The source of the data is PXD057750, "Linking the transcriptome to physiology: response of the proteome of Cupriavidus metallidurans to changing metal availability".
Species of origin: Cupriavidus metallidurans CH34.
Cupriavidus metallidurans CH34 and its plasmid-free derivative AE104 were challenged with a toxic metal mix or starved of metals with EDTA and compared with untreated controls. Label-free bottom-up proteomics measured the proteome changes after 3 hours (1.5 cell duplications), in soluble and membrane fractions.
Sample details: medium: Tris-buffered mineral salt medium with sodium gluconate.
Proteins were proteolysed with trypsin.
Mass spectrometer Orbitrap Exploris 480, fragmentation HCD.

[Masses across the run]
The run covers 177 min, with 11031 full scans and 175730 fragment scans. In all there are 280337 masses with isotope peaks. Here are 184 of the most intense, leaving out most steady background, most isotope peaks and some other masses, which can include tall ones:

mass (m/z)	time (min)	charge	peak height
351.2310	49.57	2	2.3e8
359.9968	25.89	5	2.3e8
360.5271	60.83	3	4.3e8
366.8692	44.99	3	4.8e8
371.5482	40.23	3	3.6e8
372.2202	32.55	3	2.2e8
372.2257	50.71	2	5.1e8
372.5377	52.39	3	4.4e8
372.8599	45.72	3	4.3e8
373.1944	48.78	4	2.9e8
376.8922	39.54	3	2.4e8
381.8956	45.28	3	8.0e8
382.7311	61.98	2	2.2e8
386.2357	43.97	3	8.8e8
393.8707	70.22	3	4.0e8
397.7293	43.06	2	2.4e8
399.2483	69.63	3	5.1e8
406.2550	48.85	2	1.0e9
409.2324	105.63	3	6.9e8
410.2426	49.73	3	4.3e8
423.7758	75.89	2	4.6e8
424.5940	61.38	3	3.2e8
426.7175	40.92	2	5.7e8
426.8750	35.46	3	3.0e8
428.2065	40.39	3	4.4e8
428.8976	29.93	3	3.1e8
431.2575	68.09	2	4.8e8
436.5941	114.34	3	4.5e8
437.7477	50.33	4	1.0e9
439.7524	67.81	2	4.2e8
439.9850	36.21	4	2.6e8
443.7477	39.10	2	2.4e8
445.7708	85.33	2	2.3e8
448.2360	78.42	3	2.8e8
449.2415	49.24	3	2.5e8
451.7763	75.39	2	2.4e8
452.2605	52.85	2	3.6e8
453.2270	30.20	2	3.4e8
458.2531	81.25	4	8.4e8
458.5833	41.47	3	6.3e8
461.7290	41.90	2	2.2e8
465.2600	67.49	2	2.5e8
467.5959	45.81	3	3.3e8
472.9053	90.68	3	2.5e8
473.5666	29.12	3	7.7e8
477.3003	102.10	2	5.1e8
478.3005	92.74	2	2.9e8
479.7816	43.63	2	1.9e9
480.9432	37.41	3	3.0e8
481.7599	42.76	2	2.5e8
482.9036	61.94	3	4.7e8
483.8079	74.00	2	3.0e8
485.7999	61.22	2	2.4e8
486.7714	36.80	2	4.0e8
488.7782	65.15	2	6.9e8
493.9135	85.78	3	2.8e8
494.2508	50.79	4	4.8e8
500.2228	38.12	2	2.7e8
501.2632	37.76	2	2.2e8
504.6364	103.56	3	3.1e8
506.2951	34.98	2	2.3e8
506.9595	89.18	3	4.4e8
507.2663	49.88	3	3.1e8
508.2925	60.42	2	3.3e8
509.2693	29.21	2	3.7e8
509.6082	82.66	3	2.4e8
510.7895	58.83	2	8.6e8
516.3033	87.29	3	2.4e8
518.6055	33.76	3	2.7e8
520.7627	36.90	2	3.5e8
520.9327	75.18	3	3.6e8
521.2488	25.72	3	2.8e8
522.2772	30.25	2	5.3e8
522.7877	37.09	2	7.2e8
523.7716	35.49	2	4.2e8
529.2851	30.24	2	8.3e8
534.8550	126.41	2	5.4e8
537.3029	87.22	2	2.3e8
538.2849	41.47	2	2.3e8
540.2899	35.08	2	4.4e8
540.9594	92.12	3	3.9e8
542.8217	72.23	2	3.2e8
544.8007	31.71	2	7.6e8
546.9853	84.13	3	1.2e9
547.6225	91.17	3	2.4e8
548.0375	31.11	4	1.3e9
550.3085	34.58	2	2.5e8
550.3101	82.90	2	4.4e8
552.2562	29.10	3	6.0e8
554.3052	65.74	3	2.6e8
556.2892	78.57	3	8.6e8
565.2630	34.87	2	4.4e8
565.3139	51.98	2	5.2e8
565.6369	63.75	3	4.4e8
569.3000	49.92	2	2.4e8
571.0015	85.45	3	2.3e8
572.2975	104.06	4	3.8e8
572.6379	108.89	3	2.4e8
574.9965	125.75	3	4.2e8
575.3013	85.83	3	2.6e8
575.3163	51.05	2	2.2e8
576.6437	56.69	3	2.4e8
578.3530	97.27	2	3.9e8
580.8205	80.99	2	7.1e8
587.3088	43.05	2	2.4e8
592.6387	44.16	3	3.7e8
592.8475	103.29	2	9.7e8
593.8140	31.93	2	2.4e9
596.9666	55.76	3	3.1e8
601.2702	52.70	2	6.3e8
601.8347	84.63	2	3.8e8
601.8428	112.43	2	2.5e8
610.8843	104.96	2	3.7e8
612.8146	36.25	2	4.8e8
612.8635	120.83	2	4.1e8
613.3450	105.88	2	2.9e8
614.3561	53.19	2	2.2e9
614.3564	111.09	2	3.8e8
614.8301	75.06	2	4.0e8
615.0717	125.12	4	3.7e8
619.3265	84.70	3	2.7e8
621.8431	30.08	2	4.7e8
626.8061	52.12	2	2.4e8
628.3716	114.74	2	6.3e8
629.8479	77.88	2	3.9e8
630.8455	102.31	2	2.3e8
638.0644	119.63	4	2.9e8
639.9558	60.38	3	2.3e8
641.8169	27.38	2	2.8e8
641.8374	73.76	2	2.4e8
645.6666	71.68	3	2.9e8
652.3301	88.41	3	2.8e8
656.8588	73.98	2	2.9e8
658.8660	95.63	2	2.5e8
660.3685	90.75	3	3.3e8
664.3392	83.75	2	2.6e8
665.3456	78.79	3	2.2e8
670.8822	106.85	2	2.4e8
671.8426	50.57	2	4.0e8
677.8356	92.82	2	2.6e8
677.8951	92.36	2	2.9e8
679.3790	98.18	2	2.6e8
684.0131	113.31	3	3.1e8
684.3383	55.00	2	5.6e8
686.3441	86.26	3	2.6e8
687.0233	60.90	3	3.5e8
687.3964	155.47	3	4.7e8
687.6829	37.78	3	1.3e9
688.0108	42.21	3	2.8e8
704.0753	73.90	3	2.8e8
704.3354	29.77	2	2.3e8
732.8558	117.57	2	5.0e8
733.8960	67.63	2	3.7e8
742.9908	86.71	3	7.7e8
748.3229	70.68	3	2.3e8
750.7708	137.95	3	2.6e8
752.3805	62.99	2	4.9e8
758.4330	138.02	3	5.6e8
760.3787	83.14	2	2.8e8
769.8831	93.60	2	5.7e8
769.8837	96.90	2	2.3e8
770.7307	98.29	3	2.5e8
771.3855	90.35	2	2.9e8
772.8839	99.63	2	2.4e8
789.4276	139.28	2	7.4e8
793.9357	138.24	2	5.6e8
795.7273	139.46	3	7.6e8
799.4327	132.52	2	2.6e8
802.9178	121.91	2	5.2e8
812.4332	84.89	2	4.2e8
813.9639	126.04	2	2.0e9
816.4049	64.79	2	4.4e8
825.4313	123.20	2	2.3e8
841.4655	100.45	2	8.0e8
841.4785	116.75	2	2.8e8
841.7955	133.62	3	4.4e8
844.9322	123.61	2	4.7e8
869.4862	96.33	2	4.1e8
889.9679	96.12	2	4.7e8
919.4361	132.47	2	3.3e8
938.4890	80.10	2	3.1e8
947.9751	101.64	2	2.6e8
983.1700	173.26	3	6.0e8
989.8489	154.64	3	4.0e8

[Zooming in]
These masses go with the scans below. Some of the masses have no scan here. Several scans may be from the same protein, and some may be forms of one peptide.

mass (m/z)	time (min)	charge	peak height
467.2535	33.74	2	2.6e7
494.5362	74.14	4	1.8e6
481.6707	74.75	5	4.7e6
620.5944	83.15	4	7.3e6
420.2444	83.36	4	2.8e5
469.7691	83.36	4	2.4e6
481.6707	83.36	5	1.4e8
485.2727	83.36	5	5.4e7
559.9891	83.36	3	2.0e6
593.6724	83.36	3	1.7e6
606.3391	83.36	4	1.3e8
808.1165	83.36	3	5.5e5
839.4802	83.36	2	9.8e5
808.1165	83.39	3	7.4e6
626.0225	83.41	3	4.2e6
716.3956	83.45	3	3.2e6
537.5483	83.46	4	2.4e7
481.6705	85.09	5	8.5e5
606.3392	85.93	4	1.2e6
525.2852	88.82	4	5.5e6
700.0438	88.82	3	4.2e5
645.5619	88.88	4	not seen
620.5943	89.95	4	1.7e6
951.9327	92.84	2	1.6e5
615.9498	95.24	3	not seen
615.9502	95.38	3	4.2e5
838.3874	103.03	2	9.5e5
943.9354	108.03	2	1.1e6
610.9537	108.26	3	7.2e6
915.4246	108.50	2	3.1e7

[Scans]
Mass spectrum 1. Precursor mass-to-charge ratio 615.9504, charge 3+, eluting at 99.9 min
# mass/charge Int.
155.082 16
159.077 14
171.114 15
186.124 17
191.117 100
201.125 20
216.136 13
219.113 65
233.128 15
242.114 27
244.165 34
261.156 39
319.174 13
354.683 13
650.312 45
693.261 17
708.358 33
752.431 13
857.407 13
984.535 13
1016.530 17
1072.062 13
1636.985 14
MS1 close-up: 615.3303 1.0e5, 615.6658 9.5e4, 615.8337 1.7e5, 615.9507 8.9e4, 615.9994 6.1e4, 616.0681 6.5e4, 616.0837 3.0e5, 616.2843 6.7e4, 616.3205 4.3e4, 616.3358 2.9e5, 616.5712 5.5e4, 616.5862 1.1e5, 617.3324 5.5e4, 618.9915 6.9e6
Assignment: GPEM[Oxidation]FDVQAFPEATYK, 0.60
Protein: Polyprenyl-pyrophosphate binding protein (yceI, Q1LJ50), if the peptide is right
Labelled peaks:
b2	155.082
y6++	354.683
b6	693.261
y6	708.358

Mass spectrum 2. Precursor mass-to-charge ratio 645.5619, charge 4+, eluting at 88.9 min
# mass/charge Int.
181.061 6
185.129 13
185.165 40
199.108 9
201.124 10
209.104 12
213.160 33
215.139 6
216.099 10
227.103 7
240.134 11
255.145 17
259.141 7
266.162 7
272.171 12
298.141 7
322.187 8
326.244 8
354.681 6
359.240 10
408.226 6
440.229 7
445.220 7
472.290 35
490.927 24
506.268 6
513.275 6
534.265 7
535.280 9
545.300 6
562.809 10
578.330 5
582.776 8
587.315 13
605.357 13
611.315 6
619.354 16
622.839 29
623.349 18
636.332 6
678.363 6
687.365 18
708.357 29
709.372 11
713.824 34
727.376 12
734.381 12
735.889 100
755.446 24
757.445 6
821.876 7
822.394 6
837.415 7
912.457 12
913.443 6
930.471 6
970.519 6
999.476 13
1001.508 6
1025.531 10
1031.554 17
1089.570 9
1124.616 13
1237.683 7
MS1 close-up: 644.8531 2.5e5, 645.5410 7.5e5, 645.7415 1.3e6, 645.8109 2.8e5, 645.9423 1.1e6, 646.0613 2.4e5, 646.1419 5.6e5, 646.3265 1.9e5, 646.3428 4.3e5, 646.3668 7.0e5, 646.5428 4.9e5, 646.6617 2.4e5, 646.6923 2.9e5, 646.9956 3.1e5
Assignment: LNEHAK[Carbamidomethyl]GPEMFDVQAFPEATYK, 0.25; else LNEH[Carbamidomethyl]AKGPEMFDVQAFPEATYK, 0.05
The doubt is over which residue is modified.
Protein: Polyprenyl-pyrophosphate binding protein (yceI, Q1LJ50), if the peptide is right
Labelled peaks, taking the likeliest candidate:
y6++	354.681
b10++	582.776
y6	708.357
b12++	713.824
y7-H2O	837.415
y17-NH3++	999.476

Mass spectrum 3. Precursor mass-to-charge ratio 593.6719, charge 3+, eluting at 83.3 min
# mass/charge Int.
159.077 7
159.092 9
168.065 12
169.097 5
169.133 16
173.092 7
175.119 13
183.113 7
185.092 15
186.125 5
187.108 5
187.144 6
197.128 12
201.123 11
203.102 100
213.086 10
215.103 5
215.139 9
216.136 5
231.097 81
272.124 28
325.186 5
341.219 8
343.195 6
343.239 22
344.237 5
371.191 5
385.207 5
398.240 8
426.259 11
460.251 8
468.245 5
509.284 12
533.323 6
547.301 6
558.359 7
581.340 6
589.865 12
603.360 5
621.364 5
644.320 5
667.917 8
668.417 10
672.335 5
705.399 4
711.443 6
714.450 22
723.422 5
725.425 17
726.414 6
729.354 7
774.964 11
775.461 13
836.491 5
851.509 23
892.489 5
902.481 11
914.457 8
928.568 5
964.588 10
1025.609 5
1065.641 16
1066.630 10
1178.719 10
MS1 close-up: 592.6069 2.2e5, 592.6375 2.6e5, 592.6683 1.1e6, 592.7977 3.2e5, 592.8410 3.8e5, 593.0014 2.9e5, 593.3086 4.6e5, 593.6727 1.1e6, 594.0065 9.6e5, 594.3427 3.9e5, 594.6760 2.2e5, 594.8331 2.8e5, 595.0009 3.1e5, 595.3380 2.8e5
Assignment: TEVDGVLTLHGVSKPVK, 0.99
Protein: Polyprenyl-pyrophosphate binding protein (yceI, Q1LJ50)
Labelled peaks:
internal-VS-H2O	169.097
internal-PV-CO	169.133
internal-VS	187.108
internal-LT-CO	187.144
internal-PV	197.128
a2	203.102
b2-H2O	213.086
internal-VD	215.103
internal-LT	215.139
internal-SK	216.136
b2	231.097
internal-VDG	272.124
internal-VDGV	371.191
internal-DGVL	385.207
y8++	426.259
y10++	533.323
y5	558.359
y11++	589.865
y13++	667.917
y13++ iso1	668.417
y7	714.450
y14++	725.425
y15++	774.964
y15++ iso1	775.461
y8	851.509
y9	964.588
y10	1065.641
y11	1178.719

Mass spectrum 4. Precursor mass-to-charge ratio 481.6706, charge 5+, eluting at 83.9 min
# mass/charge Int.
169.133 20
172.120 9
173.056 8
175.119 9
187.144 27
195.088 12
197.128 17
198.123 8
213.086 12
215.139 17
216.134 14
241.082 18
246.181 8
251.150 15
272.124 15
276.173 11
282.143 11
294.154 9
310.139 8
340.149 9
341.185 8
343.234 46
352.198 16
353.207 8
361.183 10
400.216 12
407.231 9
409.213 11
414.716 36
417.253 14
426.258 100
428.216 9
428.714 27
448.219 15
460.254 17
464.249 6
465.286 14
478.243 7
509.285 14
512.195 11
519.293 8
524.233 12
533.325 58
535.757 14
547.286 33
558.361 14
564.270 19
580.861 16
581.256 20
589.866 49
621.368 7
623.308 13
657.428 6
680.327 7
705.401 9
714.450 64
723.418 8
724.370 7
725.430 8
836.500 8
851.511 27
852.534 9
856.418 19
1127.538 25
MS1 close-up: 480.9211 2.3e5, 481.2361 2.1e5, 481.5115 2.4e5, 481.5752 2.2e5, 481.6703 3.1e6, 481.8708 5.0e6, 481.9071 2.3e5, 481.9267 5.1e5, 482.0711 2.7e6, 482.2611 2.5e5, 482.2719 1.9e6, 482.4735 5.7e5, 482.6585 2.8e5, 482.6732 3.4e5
Against scan 3, this peptide measures about 625.32 Da heavier. The two peak together, so the shorter may have broken off the longer in the ion source. Recurring here: that scan's y5, y7, y8, y8++, y10++, y11++ and y14++. Shifted by that mass: scan 3's b2 to 856.418 (b8 here).
Assignment: FKGDVPT[Dehydrated]EVDGVLTLHGVSKPVK, 0.65; else FKGDVPTE[Dehydrated]VDGVLTLHGVSKPVK, 0.25
The doubt is over which residue is modified.
Protein: Polyprenyl-pyrophosphate binding protein (yceI, Q1LJ50)
Labelled peaks, taking the likeliest candidate:
internal-VP-CO	169.133
y3++	172.120
internal-GD	173.056
internal-LT-CO	187.144
internal-HG	195.088
internal-VP	197.128
internal-SK-H2O	198.123
internal-T[Dehydrated]E	213.086
internal-LT	215.139
internal-SK	216.134
y2	246.181
internal-LH	251.150
internal-GDV	272.124
b2	276.173
internal-HGV	294.154
internal-PT[Dehydrated]E	310.139
y3	343.234
internal-TLH	352.198
internal-KGDV	400.216
y8-H2O++	417.253
y8++	426.258
b8++	428.714
b4	448.219
b9++	478.243
a5	519.293
internal-PT[Dehydrated]EVD	524.233
y10++	533.325
b10++	535.757
b5	547.286
y5	558.361
b11++	564.270
y11-H2O++	580.861
internal-PT[Dehydrated]EVDG	581.256
y11++	589.866
y6	657.428
y7	714.450
y14++	725.430
y8	851.511
b8	856.418
b11	1127.538

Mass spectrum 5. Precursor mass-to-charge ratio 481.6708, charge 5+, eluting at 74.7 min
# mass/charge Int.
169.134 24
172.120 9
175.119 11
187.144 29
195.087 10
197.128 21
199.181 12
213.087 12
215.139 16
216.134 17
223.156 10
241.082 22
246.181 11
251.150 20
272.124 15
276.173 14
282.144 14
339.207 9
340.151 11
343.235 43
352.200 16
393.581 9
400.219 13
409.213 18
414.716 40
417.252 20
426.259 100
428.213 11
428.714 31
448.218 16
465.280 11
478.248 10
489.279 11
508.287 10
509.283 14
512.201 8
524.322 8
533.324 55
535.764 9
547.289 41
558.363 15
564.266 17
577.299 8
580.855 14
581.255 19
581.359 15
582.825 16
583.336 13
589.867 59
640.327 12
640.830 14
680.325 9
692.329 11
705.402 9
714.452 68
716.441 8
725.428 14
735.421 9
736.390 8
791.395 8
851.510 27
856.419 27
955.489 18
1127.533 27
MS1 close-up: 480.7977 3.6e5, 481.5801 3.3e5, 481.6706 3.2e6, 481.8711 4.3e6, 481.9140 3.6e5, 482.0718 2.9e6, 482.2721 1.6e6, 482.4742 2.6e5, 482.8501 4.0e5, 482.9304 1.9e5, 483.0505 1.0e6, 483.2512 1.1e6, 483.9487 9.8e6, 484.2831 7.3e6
Relative to scan 3, this peptide measures about 625.32 Da heavier. Shared peaks include that scan's y5, y7, y8, y8++, y10++, y11++ and y14++. Moved by the same mass: that scan's b2 to 856.419 (b8 here).
Assignment: FKGDVPT[Dehydrated]EVDGVLTLHGVSKPVK, 0.65; else FKGDVPTE[Dehydrated]VDGVLTLHGVSKPVK, 0.25
The doubt is over which residue is modified.
Protein: Polyprenyl-pyrophosphate binding protein (yceI, Q1LJ50)
Labelled peaks, taking the likeliest candidate:
internal-VP-CO	169.134
y3++	172.120
internal-LT-CO	187.144
internal-HG	195.087
internal-VP	197.128
internal-T[Dehydrated]E	213.087
internal-LT	215.139
internal-SK	216.134
internal-LH-CO	223.156
y2	246.181
internal-LH	251.150
internal-GDV	272.124
b2	276.173
y3	343.235
internal-TLH	352.200
y11+++	393.581
internal-KGDV	400.219
y8-H2O++	417.252
y8++	426.259
b8++	428.714
b4	448.218
internal-LTLH	465.280
b9++	478.248
y10-H2O++	524.322
y10++	533.324
b10++	535.764
b5	547.289
y5	558.363
y11-H2O++	580.855
internal-PT[Dehydrated]EVDG	581.255
y11-NH3++	581.359
y11++	589.867
y7	714.452
y14++	725.428
y8	851.510
b8	856.419
b9	955.489
b11	1127.533

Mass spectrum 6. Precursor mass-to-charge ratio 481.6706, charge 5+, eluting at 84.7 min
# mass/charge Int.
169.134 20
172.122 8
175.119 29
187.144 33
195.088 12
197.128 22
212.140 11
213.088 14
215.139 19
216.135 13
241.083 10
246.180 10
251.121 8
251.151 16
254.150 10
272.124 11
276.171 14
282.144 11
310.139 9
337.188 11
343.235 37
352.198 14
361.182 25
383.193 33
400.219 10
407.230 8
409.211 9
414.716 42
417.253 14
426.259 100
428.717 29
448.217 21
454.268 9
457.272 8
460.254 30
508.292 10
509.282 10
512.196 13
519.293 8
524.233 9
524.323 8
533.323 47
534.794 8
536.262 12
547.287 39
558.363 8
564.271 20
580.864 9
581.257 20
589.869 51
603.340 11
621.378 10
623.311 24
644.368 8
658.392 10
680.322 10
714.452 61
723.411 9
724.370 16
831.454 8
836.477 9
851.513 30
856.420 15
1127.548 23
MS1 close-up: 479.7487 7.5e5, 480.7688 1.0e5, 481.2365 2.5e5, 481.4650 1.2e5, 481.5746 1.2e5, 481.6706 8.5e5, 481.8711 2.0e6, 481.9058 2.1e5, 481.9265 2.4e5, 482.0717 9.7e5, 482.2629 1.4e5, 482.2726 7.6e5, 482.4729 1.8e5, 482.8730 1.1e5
Against scan 3, this peptide measures about 625.32 Da heavier. Recurring here: that scan's y5, y7, y8, y8++, y10++ and y11++. Moved by the same mass: that scan's b2 to 856.420 (b8 here).
Assignment: FKGDVPT[Dehydrated]EVDGVLTLHGVSKPVK, 0.60; else FKGDVPTE[Dehydrated]VDGVLTLHGVSKPVK, 0.20; else FKGDVPTEVD[Dehydrated]GVLTLHGVSKPVK, 0.05
The doubt is over which residue is modified.
Protein: Polyprenyl-pyrophosphate binding protein (yceI, Q1LJ50)
Labelled peaks, taking the likeliest candidate:
internal-VP-CO	169.134
y3++	172.122
internal-LT-CO	187.144
internal-HG	195.088
internal-VP	197.128
internal-T[Dehydrated]E	213.088
internal-LT	215.139
internal-SK	216.135
y2	246.180
internal-LH	251.151
internal-GDV	272.124
b2	276.171
internal-PT[Dehydrated]E	310.139
y3	343.235
internal-TLH	352.198
internal-KGDV	400.219
internal-VPT[Dehydrated]E	409.211
y8-H2O++	417.253
y8++	426.259
b8++	428.717
b4	448.217
a5	519.293
internal-PT[Dehydrated]EVD	524.233
y10-H2O++	524.323
y10++	533.323
b5	547.287
y5	558.363
b11++	564.271
y11-H2O++	580.864
internal-PT[Dehydrated]EVDG	581.257
y11++	589.869
y7	714.452
y8	851.513
b8	856.420
b11	1127.548

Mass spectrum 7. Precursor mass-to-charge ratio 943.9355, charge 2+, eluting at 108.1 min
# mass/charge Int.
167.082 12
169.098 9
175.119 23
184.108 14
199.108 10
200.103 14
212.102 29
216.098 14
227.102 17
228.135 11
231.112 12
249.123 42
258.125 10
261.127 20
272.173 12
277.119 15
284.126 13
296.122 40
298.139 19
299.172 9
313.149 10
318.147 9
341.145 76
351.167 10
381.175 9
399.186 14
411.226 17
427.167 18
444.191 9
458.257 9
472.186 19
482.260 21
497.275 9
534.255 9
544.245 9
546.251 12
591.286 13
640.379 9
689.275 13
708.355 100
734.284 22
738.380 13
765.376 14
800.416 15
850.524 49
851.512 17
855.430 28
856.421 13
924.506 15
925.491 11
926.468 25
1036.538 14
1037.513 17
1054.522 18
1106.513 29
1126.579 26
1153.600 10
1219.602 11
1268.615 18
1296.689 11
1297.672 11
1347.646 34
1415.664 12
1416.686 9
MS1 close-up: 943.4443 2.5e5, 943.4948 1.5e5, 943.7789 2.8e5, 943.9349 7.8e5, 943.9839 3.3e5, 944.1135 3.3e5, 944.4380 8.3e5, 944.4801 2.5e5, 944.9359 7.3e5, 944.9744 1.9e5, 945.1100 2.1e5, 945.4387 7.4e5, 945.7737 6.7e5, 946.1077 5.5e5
Assignment: [Carbamidomethyl]-GPEMFDVQAFPEATYK, 0.75
Protein: Polyprenyl-pyrophosphate binding protein (yceI, Q1LJ50), if the peptide is right
Labelled peaks:
a2	184.108
b2	212.102
internal-PEA	298.139
internal-VQA	299.172
a3	313.149
b3	341.145
internal-PEAT	399.186
y3	411.226
a4	444.191
b4	472.186
y4	482.260
y6	708.355
b6	734.284
y7	855.430
y8	926.468
y9-NH3	1037.513
y9	1054.522
y10	1153.600
y11	1268.615
y12	1415.664

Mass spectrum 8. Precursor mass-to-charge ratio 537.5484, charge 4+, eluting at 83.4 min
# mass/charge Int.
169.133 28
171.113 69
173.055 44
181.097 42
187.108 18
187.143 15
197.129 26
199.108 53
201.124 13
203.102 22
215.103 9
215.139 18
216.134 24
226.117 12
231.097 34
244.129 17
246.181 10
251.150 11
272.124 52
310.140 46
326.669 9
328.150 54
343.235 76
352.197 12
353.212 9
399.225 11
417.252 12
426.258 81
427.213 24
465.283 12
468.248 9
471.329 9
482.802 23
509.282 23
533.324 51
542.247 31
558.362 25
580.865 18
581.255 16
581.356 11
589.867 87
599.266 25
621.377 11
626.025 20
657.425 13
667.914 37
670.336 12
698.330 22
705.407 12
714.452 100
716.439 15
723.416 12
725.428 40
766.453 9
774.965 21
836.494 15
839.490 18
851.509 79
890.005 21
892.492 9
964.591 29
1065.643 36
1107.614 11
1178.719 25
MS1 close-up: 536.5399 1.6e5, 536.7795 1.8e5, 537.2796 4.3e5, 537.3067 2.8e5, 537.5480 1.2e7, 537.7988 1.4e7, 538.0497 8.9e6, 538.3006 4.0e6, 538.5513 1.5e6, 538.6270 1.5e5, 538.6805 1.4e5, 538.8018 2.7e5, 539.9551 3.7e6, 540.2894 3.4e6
Relative to scan 3, the neutral mass is about 368.17 Da heavier. Shared peaks include scan 3's y9, y10, y10++, y11, y11++, y13++, y14++ and y15++. Moved by the same mass: scan 3's b2 to 599.266 (b6 here).
Assignment: GDVPTEVDGVLTLHGVSKPVK, 0.99
Protein: Polyprenyl-pyrophosphate binding protein (yceI, Q1LJ50)
Labelled peaks:
internal-VP-CO	169.133
internal-PT-CO	171.113
b2	173.055
internal-PT-H2O	181.097
internal-VS	187.108
internal-LT-CO	187.143
internal-VP	197.129
internal-PT	199.108
internal-TE-CO	203.102
internal-DV	215.103
internal-LT	215.139
internal-SK	216.134
internal-TE	231.097
a3	244.129
y2	246.181
internal-LH	251.150
b3	272.124
internal-PTE-H2O	310.140
internal-PTE	328.150
y3	343.235
internal-TLH	352.197
y8-H2O++	417.252
y8++	426.258
internal-LTLH	465.283
y4	471.329
y9++	482.802
y10++	533.324
internal-PTEVD	542.247
y5	558.362
y11-H2O++	580.865
b6-H2O	581.255
y11-NH3++	581.356
y11++	589.867
b6	599.266
y18+++	626.025
y6	657.425
y13++	667.914
a7	670.336
b7	698.330
y7	714.452
y14++	725.428
y15-NH3++	766.453
y15++	774.965
y16++	839.490
y8	851.509
y17++	890.005
y9	964.591
y10	1065.643
y11	1178.719

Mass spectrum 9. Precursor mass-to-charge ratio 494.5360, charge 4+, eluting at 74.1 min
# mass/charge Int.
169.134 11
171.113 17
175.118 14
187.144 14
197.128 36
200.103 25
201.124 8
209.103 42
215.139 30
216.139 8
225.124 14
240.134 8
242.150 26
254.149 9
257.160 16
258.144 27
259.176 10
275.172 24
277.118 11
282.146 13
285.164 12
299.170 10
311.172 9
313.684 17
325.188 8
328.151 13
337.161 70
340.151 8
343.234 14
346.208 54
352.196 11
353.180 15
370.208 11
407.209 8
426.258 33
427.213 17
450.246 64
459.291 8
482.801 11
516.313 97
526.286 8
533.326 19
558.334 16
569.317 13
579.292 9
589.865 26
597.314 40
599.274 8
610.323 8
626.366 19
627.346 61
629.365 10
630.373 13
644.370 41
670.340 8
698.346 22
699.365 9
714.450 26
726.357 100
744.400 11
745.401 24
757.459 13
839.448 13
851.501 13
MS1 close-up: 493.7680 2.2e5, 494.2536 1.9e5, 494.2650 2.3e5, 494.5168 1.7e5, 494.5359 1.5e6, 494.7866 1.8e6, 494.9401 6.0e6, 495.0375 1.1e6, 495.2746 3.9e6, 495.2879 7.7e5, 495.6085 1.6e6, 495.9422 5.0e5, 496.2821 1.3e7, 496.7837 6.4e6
Relative to scan 8, the neutral mass is about 172.05 Da lighter. Shared peaks include scan 8's y3, y7, y8, y8++, y9++, y10++ and y11++. Moved by the same mass: that scan's b6 to 427.213 (b4 here), b7 to 526.286 (b5 here).
Assignment: VPTEVDGVLTLHGVSKPVK, 0.99
Protein: Polyprenyl-pyrophosphate binding protein (yceI, Q1LJ50)
Labelled peaks:
a2	169.134
b2	197.128
y3	343.234
y8++	426.258
b4	427.213
y9++	482.801
b5	526.286
y10++	533.326
y11++	589.865
a7	670.340
b7	698.346
y7	714.450
y8	851.501

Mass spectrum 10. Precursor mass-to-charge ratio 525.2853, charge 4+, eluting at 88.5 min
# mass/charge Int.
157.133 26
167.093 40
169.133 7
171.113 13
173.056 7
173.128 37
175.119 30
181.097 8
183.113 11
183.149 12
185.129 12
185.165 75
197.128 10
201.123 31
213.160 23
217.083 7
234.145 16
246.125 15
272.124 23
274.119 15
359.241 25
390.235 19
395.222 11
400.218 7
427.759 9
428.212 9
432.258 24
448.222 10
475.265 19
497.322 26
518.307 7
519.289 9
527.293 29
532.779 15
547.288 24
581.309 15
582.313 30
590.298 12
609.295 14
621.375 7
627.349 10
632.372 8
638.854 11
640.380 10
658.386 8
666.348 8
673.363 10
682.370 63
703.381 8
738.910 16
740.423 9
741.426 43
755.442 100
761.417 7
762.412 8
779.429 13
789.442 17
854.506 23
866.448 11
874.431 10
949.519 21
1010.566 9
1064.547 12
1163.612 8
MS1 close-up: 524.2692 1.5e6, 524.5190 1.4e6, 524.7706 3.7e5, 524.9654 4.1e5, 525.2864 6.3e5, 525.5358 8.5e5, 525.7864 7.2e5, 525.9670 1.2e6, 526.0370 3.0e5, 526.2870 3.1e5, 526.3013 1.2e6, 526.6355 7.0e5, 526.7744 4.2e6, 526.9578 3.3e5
Assignment: FKGDVPTEVDGVLTLHGVSK, 0.90
Protein: Polyprenyl-pyrophosphate binding protein (yceI, Q1LJ50)
Labelled peaks:
y2	234.145
y4	390.235
y8++	427.759
b4	448.222
a5	519.289
y5	527.293
b5	547.288
y6	640.380
y7	741.426
y8	854.506
b8	874.431

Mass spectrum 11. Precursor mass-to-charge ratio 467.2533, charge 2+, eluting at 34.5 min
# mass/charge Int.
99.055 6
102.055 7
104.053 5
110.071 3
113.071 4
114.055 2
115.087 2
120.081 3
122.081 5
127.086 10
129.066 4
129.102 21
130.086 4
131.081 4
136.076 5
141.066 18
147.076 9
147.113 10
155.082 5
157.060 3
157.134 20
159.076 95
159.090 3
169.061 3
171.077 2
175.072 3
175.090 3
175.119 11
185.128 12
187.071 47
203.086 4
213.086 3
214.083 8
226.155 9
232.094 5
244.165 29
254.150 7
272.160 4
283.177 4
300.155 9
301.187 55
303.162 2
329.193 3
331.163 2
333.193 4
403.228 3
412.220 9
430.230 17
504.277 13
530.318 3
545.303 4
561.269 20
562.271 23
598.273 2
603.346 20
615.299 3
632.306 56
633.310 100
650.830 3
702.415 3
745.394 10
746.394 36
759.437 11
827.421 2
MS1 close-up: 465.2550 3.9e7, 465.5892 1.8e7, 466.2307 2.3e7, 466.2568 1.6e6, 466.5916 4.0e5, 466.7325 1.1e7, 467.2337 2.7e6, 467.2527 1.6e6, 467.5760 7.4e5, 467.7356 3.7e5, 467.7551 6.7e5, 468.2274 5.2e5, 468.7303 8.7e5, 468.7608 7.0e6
Assignment: SSGVVTLDR, 0.90
Protein: Polyprenyl-pyrophosphate binding protein (yceI, Q1LJ50)
Labelled peaks:
a2	147.076
b2-H2O	157.060
b2	175.072
y1	175.119
b3-H2O	214.083
b3	232.094
b4	331.163
y3	403.228
b5-H2O	412.220
b5	430.230
y4	504.277
y5	603.346
y6	702.415
y7	759.437
Another precursor seems to contribute: DAIAMEGPK, 2+, precursor 466.23. Ions: y1 147.113, b2 187.071, y2 244.165, b3 300.155, y3 301.187, y5 561.269, y6 632.306, y7 745.394

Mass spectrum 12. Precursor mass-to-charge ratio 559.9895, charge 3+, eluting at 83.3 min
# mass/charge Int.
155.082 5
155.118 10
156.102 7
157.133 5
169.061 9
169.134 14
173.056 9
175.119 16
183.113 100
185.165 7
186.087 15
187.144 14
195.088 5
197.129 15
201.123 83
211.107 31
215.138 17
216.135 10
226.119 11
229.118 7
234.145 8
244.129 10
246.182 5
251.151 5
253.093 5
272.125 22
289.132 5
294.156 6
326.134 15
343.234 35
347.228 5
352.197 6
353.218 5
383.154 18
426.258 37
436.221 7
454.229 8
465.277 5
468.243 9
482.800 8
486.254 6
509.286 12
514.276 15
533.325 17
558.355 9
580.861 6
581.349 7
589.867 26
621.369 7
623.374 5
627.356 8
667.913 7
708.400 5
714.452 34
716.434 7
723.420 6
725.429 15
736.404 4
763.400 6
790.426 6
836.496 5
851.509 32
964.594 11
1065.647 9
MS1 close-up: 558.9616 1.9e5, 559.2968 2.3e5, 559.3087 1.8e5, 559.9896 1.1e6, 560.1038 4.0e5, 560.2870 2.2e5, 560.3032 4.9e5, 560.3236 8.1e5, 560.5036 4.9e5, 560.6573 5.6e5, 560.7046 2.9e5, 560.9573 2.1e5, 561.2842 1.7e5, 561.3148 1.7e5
Relative to scan 3, this peptide measures about 101.05 Da lighter. The two peak together, so the shorter may have broken off the longer in the ion source. Recurring here: that scan's y8, y8++, y9, y10, y10++, y11++, y13++ and y14++.
Assignment: EVDGVLTLHGVSKPVK, 0.99
Protein: Polyprenyl-pyrophosphate binding protein (yceI, Q1LJ50)
Labelled peaks:
internal-PV-CO	169.134
internal-DG	173.056
internal-LT-CO	187.144
internal-HG	195.088
internal-PV	197.129
a2	201.123
b2-H2O	211.107
internal-LT	215.138
internal-SK	216.135
internal-GVS-H2O	226.119
b2	229.118
internal-GVS	244.129
y2	246.182
internal-LH	251.151
internal-VDG	272.125
internal-HGV	294.156
b3-H2O	326.134
y3	343.234
internal-TLH	352.197
b4-H2O	383.154
y8++	426.258
y9++	482.800
y10++	533.325
y11-H2O++	580.861
y11-NH3++	581.349
y11++	589.867
y13++	667.913
y7	714.452
y14++	725.429
y8	851.509
y9	964.594
y10	1065.647

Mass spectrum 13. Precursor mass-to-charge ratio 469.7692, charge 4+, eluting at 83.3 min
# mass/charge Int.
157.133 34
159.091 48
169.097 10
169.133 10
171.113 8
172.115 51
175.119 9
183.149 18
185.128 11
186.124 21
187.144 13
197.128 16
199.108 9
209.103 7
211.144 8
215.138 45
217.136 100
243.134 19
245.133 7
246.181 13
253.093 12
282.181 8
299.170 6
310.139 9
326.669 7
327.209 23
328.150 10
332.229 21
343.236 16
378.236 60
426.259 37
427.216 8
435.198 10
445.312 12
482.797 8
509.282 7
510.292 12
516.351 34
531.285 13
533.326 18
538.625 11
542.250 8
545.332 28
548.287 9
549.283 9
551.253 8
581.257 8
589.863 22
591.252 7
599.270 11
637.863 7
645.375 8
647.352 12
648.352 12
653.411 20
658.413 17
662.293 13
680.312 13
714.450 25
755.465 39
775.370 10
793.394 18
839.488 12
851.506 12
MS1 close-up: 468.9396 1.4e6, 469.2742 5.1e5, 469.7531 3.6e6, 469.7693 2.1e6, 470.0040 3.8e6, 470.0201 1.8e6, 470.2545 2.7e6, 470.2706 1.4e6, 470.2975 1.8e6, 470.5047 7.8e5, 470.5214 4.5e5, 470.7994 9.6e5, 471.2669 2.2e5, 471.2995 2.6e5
Relative to scan 3, this peptide measures about 97.05 Da heavier. The two peak together, so the shorter may have broken off the longer in the ion source. The peaks in common include that scan's y7, y8, y8++, y10++ and y11++. Shifted by that mass: scan 3's b2 to 328.150 (b3 here).
Assignment: PTEVDGVLTLHGVSKPVK, 0.99
Protein: Polyprenyl-pyrophosphate binding protein (yceI, Q1LJ50)
Labelled peaks:
a2	171.113
b2	199.108
y2	246.181
b3-H2O	310.139
b3	328.150
y3	343.236
y8++	426.259
b4	427.216
y9++	482.797
y10++	533.326
b5	542.250
b6-H2O	581.257
y11++	589.863
b6	599.270
b7-H2O	680.312
y7	714.450
b8-H2O	793.394
y16++	839.488
y8	851.506

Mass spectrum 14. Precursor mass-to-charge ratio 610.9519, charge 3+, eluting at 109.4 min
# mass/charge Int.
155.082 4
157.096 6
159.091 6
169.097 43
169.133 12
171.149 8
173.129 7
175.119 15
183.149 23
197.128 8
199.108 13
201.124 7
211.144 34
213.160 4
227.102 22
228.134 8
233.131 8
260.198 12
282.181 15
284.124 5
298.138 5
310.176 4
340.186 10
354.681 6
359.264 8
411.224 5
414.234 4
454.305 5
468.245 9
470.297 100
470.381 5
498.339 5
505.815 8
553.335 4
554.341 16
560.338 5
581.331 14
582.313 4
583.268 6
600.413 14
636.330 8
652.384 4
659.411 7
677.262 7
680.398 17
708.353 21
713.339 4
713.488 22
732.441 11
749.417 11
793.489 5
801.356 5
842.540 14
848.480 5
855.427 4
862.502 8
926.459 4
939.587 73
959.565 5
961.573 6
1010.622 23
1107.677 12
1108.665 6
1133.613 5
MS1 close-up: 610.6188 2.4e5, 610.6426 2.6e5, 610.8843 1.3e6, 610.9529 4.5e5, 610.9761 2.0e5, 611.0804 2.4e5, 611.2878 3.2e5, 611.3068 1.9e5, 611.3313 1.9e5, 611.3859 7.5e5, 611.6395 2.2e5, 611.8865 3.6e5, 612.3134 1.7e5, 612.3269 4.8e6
Assignment: GPEMFDVQAFPEATYK as its M+1 isotope, 0.90
Protein: Polyprenyl-pyrophosphate binding protein (yceI, Q1LJ50)
Labelled peaks:
b2	155.082
b3	284.124
y2	310.176
y6++	354.681
y3	411.224
b6	677.262
y6	708.353
y7	855.427
y8	926.459

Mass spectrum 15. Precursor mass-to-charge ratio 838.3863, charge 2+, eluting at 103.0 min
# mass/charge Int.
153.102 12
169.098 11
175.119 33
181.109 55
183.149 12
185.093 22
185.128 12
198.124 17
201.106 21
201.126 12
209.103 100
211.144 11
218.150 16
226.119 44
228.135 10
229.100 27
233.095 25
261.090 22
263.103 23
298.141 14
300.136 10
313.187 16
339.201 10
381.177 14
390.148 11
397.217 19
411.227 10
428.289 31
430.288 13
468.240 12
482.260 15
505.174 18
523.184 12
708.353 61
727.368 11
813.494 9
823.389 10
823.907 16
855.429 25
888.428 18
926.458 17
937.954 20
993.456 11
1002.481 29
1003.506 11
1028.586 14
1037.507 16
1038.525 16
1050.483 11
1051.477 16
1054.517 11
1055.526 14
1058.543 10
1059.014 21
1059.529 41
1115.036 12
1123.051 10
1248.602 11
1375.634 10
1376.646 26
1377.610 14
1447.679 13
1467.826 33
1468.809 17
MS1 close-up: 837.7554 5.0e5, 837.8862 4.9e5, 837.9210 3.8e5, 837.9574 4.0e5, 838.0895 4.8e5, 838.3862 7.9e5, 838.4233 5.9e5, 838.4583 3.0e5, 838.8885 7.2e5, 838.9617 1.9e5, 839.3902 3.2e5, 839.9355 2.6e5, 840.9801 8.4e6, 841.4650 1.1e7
Assignment: EMFDVQAFPEATYK, 0.99
Protein: Polyprenyl-pyrophosphate binding protein (yceI, Q1LJ50)
Labelled peaks:
a2	233.095
b2	261.090
b3-H2O	390.148
y3	411.227
y4	482.260
b4-H2O	505.174
b4	523.184
y6	708.353
y7	855.429
y8	926.458
y9	1054.517
y9 iso1	1055.526

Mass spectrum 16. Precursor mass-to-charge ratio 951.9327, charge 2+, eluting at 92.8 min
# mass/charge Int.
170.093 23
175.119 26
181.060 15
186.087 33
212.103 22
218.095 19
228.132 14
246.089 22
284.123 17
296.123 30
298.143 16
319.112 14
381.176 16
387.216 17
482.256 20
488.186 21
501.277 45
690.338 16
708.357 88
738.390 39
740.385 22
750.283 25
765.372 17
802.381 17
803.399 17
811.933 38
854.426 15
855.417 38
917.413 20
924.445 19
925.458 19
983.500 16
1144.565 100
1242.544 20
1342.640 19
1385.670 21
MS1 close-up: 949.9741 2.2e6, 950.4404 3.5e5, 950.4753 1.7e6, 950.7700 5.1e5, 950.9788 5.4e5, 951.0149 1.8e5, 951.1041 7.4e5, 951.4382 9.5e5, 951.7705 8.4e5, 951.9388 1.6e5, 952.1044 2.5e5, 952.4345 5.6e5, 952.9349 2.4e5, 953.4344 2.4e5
Assignment: [Carbamidomethyl]-GPEM[Oxidation]FDVQAFPEATYK, 0.35
Protein: Polyprenyl-pyrophosphate binding protein (yceI, Q1LJ50), if the peptide is right
Labelled peaks:
b2	212.103
internal-PEA	298.143
y4	482.256
b4	488.186
y6-H2O	690.338
y6	708.357
b6	750.283
y7	855.417

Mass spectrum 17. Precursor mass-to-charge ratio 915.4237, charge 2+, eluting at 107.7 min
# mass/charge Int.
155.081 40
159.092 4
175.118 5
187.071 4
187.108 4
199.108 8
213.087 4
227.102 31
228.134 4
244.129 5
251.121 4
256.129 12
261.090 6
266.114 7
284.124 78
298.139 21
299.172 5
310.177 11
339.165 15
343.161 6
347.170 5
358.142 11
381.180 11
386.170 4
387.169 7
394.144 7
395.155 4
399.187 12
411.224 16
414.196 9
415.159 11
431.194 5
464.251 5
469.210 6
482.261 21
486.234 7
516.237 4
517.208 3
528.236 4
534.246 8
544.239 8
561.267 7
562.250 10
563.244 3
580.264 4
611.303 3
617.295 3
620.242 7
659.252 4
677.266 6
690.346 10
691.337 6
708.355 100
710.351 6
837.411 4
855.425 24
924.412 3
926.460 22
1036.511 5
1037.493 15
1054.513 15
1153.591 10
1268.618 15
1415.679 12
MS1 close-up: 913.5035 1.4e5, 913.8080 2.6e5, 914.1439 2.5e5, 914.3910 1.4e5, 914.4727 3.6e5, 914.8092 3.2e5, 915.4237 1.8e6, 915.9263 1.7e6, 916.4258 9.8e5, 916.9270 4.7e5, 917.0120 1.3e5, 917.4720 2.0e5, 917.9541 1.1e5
Relative to scan 15, this peptide measures about 154.07 Da heavier. Recurring here: scan 15's y3, y4, y6, y7, y8 and y9. Moved by the same mass: scan 15's b2 to 415.159 (b4 here), b4 to 677.266 (b6 here).
Assignment: GPEMFDVQAFPEATYK, 0.99
Protein: Polyprenyl-pyrophosphate binding protein (yceI, Q1LJ50)
Labelled peaks:
b2	155.081
internal-PE-CO	199.108
internal-PE	227.102
internal-VQ	228.134
a3	256.129
internal-EM	261.090
b3-H2O	266.114
b3	284.124
internal-PEA	298.139
internal-VQA	299.172
y2	310.177
internal-DVQ	343.161
internal-QAF	347.170
internal-PEM	358.142
a4	387.169
internal-MFD	394.144
internal-PEAT	399.187
y3	411.224
internal-DVQA	414.196
b4	415.159
y4-H2O	464.251
y4	482.261
internal-PEATY	562.250
y5	611.303
internal-PEMFD	620.242
b6-H2O	659.252
b6	677.266
y6-H2O	690.346
y6-NH3	691.337
y6	708.355
y7-H2O	837.411
y7	855.425
y8	926.460
y9-H2O	1036.511
y9-NH3	1037.493
y9	1054.513
y10	1153.591
y11	1268.618
y12	1415.679

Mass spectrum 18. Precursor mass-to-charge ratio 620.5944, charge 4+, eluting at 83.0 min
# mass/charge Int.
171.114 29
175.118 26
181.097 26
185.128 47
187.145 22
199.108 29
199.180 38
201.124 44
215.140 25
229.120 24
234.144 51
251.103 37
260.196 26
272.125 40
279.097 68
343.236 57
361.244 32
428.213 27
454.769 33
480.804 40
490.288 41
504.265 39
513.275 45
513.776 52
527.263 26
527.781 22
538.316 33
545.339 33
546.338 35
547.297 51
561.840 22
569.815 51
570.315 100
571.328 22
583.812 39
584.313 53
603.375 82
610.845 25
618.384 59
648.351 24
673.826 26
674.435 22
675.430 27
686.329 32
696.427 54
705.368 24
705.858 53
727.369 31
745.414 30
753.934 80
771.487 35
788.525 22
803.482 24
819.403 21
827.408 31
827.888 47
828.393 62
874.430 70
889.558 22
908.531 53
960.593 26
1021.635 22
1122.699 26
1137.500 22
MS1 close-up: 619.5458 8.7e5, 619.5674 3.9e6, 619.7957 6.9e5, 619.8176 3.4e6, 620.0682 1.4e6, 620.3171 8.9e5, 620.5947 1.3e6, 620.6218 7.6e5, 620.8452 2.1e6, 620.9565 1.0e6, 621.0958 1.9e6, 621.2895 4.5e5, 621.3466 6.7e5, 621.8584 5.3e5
Assignment: FKGDVPTEVDGVLTLHGVSK[Carbamidomethyl]PVK, 0.35
Protein: Polyprenyl-pyrophosphate binding protein (yceI, Q1LJ50), if the peptide is right
Labelled peaks:
internal-GDV	272.125
y3	343.236
y8++	454.769
b5	547.297
y10++	561.840
b16+++	570.315
y11++	618.384
y13++	696.427
b7-H2O	727.369
y14-NH3++	745.414
y14++	753.934
y7	771.487
y15++	803.482
b8	874.430
y8	908.531
y9	1021.635

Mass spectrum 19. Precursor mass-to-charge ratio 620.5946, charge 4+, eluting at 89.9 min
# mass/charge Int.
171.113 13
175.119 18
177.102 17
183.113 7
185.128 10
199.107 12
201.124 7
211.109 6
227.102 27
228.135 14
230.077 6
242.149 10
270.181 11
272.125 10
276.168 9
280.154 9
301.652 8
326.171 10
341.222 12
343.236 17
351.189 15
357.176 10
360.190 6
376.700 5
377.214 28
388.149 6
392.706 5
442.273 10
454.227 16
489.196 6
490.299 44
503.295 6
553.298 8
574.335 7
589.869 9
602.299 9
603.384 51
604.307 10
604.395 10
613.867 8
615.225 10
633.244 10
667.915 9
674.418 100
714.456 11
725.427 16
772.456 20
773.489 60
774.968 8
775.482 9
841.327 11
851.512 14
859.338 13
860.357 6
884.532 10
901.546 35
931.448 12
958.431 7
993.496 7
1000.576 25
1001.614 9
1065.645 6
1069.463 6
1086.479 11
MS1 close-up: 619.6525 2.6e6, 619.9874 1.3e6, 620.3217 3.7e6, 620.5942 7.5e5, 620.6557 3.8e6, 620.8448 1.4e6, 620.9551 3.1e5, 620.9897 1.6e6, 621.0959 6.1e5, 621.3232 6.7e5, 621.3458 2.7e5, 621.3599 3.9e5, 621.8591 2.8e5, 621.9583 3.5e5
Against scan 8, this peptide measures about 332.18 Da heavier. The peaks in common include scan 8's y3, y7, y8, y10, y11++, y13++, y14++ and y15++. Moved by the same mass: scan 8's b3 to 604.307 (b5 here), b6 to 931.448 (b8 here).
Assignment: FK[Carbamidomethyl]GDVPTEVDGVLTLHGVSKPVK, 0.60; else [Carbamidomethyl]-FKGDVPTEVDGVLTLHGVSKPVK, 0.05; else FKGD[Carbamidomethyl]VPTEVDGVLTLHGVSKPVK, 0.05
The doubt is over which residue is modified.
Protein: Polyprenyl-pyrophosphate binding protein (yceI, Q1LJ50), if the peptide is right
Labelled peaks, taking the likeliest candidate:
y3	343.236
b6++	351.189
b7-H2O++	392.706
y11++	589.869
b5	604.307
y13++	667.915
y7	714.456
y14++	725.427
y15++	774.968
y8	851.512
b8	931.448
y10	1065.645

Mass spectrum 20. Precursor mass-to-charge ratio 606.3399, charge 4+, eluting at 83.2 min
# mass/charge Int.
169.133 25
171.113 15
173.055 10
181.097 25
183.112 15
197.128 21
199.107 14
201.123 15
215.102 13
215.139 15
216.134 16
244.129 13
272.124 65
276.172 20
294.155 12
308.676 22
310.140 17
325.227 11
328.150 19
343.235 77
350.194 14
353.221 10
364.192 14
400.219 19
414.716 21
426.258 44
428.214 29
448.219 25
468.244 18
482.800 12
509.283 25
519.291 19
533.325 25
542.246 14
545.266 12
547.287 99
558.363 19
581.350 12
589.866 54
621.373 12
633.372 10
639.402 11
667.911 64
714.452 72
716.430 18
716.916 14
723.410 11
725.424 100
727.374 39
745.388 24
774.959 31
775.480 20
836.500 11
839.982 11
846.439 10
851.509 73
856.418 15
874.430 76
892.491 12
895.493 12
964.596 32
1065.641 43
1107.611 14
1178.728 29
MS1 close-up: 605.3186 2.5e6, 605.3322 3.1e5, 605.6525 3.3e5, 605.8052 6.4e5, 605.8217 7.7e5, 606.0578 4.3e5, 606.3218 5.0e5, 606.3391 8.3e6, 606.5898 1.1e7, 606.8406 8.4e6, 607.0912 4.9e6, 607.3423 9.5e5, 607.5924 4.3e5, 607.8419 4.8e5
Against scan 8, the neutral mass is about 275.17 Da heavier. Shared peaks include that scan's y9++, y10, y10++, y11, y11++, y13++, y14++ and y15++. Shifted by that mass: scan 8's b2 to 448.219 (b4 here), b3 to 547.287 (b5 here), b6 to 874.430 (b8 here).
Assignment: FKGDVPTEVDGVLTLHGVSKPVK, 0.99
Protein: Polyprenyl-pyrophosphate binding protein (yceI, Q1LJ50)
Labelled peaks:
internal-VP-CO	169.133
internal-PT-CO	171.113
internal-GD	173.055
internal-PT-H2O	181.097
internal-VP	197.128
internal-PT	199.107
internal-DV	215.102
internal-LT	215.139
internal-SK	216.134
internal-GVS	244.129
internal-GDV	272.124
b2	276.172
internal-HGV	294.155
internal-PTE-H2O	310.140
internal-PTE	328.150
y3	343.235
b7-H2O++	364.192
internal-KGDV	400.219
y8++	426.258
b4	448.219
y9++	482.800
a5	519.291
y10++	533.325
internal-PTEVD	542.246
b5	547.287
y5	558.363
y11-NH3++	581.350
y11++	589.866
y12++	639.402
y13++	667.911
y7	714.452
y14-NH3++	716.916
y14++	725.424
b7-H2O	727.374
b7	745.388
y15++	774.959
b16-NH3++	846.439
y8	851.509
b8-H2O	856.418
b8	874.430
y9	964.596
y10	1065.641
y11	1178.728

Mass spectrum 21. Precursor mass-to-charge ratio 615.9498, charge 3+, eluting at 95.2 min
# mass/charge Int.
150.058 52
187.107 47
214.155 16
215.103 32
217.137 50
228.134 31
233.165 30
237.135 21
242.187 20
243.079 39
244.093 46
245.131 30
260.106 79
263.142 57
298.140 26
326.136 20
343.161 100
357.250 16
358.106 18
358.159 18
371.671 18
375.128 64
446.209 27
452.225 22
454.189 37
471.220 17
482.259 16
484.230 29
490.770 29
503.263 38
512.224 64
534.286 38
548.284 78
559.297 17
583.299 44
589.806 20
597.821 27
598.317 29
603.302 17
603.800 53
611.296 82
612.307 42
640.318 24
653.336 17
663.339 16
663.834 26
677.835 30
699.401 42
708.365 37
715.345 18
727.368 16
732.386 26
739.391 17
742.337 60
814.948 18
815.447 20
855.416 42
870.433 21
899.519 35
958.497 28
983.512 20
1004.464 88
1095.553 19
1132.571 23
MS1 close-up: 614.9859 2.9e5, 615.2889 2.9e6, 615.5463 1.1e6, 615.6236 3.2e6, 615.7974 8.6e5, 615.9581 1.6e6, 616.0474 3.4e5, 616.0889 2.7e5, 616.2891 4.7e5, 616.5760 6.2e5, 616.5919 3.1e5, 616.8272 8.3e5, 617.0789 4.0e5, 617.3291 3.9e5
Against scan 17, this peptide measures about 15.99 Da heavier. Recurring here: scan 17's y4, y5, y6 and y7.
Assignment: GPEM[Oxidation]FDVQAFPEATYK, 0.90
Protein: Polyprenyl-pyrophosphate binding protein (yceI, Q1LJ50)
Labelled peaks:
y4	482.259
y5	611.296
y6	708.365
y7	855.416

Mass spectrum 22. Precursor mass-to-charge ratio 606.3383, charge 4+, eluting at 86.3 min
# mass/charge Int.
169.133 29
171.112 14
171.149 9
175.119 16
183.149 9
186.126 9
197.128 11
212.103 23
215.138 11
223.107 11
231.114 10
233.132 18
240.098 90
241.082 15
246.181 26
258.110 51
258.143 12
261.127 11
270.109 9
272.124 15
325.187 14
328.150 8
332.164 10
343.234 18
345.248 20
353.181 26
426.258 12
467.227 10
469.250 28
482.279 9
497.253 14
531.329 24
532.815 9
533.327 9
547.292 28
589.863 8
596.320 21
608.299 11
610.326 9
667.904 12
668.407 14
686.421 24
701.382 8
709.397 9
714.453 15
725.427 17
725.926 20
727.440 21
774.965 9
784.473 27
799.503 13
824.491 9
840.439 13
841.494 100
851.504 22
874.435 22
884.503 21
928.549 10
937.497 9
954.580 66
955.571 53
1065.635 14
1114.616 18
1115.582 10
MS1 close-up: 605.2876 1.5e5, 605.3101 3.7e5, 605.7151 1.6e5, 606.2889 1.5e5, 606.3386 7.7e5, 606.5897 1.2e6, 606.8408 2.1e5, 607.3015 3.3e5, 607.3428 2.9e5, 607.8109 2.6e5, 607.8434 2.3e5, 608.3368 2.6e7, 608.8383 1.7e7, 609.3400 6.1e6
Same precursor as scan 20, but 3 min later. Recurring here: scan 20's y8, y8++, y10, y10++, y11++, y13++, y14++ and y15++.
Assignment: FKGDVPTEVDGVLTLHGVSKPVK, 0.90
Protein: Polyprenyl-pyrophosphate binding protein (yceI, Q1LJ50)
Labelled peaks:
y2	246.181
y3	343.234
y8++	426.258
y10++	533.327
b5	547.292
y11++	589.863
y13++	667.904
y13++ iso1	668.407
y7	714.453
y14++	725.427
y14++ iso1	725.926
y15++	774.965
y8	851.504
b8	874.435
y10	1065.635

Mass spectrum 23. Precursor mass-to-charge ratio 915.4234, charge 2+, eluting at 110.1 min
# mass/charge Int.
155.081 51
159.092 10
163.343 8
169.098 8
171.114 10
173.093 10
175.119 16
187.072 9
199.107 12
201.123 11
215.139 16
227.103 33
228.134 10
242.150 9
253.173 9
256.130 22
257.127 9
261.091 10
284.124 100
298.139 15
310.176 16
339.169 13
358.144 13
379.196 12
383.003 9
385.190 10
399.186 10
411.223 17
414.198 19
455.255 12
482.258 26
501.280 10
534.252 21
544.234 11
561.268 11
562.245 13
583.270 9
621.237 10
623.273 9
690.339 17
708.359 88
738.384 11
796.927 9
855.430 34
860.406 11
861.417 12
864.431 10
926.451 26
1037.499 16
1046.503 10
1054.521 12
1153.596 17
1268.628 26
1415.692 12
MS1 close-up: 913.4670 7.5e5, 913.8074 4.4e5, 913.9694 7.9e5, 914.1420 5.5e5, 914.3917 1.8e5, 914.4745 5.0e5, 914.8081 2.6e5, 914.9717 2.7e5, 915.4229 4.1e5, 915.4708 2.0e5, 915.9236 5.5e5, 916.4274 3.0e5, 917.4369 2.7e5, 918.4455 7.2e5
Same precursor as scan 17, but 2 min later. Recurring here: that scan's y4, y6, y7, y8, y9, y10, y11 and y12.
Assignment: GPEMFDVQAFPEATYK, 0.99
Protein: Polyprenyl-pyrophosphate binding protein (yceI, Q1LJ50)
Labelled peaks:
b2	155.081
internal-AT	173.093
internal-PE-CO	199.107
internal-PE	227.103
internal-VQ	228.134
a3	256.130
internal-EM	261.091
b3	284.124
internal-PEA	298.139
y2	310.176
internal-PEM	358.144
internal-PEAT	399.186
y3	411.223
internal-DVQA	414.198
y4	482.258
y6-H2O	690.339
y6	708.359
y7	855.430
y8	926.451
y9-NH3	1037.499
y9	1054.521
y10	1153.596
y11	1268.628
y12	1415.692

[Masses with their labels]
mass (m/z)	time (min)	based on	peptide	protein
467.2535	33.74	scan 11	SSGVVTLDR	yceI
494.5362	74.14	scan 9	VPTEVDGVLTLHGVSKPVK	yceI
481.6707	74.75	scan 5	FKGDVPT[Dehydrated]EVDGVLTLHGVSKPVK (site uncertain)	yceI
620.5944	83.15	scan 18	FKGDVPTEVDGVLTLHGVSK[Carbamidomethyl]PVK (only a guess)	yceI, if the peptide is right
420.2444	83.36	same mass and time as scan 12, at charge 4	EVDGVLTLHGVSKPVK	yceI
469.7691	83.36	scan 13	PTEVDGVLTLHGVSKPVK	yceI
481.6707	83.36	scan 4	FKGDVPT[Dehydrated]EVDGVLTLHGVSKPVK (site uncertain)	yceI
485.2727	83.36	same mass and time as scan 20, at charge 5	FKGDVPTEVDGVLTLHGVSKPVK	yceI
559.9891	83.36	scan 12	EVDGVLTLHGVSKPVK	yceI
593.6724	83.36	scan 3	TEVDGVLTLHGVSKPVK	yceI
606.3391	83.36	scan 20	FKGDVPTEVDGVLTLHGVSKPVK	yceI
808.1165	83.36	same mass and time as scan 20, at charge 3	FKGDVPTEVDGVLTLHGVSKPVK	yceI
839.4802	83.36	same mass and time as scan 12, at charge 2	EVDGVLTLHGVSKPVK	yceI
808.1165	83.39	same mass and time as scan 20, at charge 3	FKGDVPTEVDGVLTLHGVSKPVK	yceI
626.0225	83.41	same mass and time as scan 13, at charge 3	PTEVDGVLTLHGVSKPVK	yceI
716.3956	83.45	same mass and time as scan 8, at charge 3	GDVPTEVDGVLTLHGVSKPVK	yceI
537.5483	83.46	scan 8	GDVPTEVDGVLTLHGVSKPVK	yceI
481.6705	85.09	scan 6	FKGDVPT[Dehydrated]EVDGVLTLHGVSKPVK (site uncertain)	yceI
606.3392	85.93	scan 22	FKGDVPTEVDGVLTLHGVSKPVK	yceI
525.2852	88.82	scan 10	FKGDVPTEVDGVLTLHGVSK	yceI
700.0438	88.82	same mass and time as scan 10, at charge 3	FKGDVPTEVDGVLTLHGVSK	yceI
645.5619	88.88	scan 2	LNEHAK[Carbamidomethyl]GPEMFDVQAFPEATYK (only a guess)	yceI, if the peptide is right
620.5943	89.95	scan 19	FK[Carbamidomethyl]GDVPTEVDGVLTLHGVSKPVK (uncertain)	yceI, if the peptide is right
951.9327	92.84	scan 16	[Carbamidomethyl]-GPEM[Oxidation]FDVQAFPEATYK (only a guess)	yceI, if the peptide is right
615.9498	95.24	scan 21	GPEM[Oxidation]FDVQAFPEATYK	yceI
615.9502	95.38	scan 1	GPEM[Oxidation]FDVQAFPEATYK (uncertain)	yceI, if the peptide is right
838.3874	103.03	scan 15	EMFDVQAFPEATYK	yceI
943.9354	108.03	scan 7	[Carbamidomethyl]-GPEMFDVQAFPEATYK (uncertain)	yceI, if the peptide is right
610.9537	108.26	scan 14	GPEMFDVQAFPEATYK as its M+1 isotope	yceI
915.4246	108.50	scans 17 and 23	GPEMFDVQAFPEATYK	yceI

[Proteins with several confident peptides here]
- Scans 3, 4, 5, 6, 8, 9, 10, 11, 12, 13, 14, 15, 17, 20, 21, 22 and 23: 10 peptides of Polyprenyl-pyrophosphate binding protein (yceI, Q1LJ50). These scans cover residues 58-66, 95-110 and 116-138 of its 196 residues. Scans 1, 2, 7, 16, 18 and 19 may belong here too.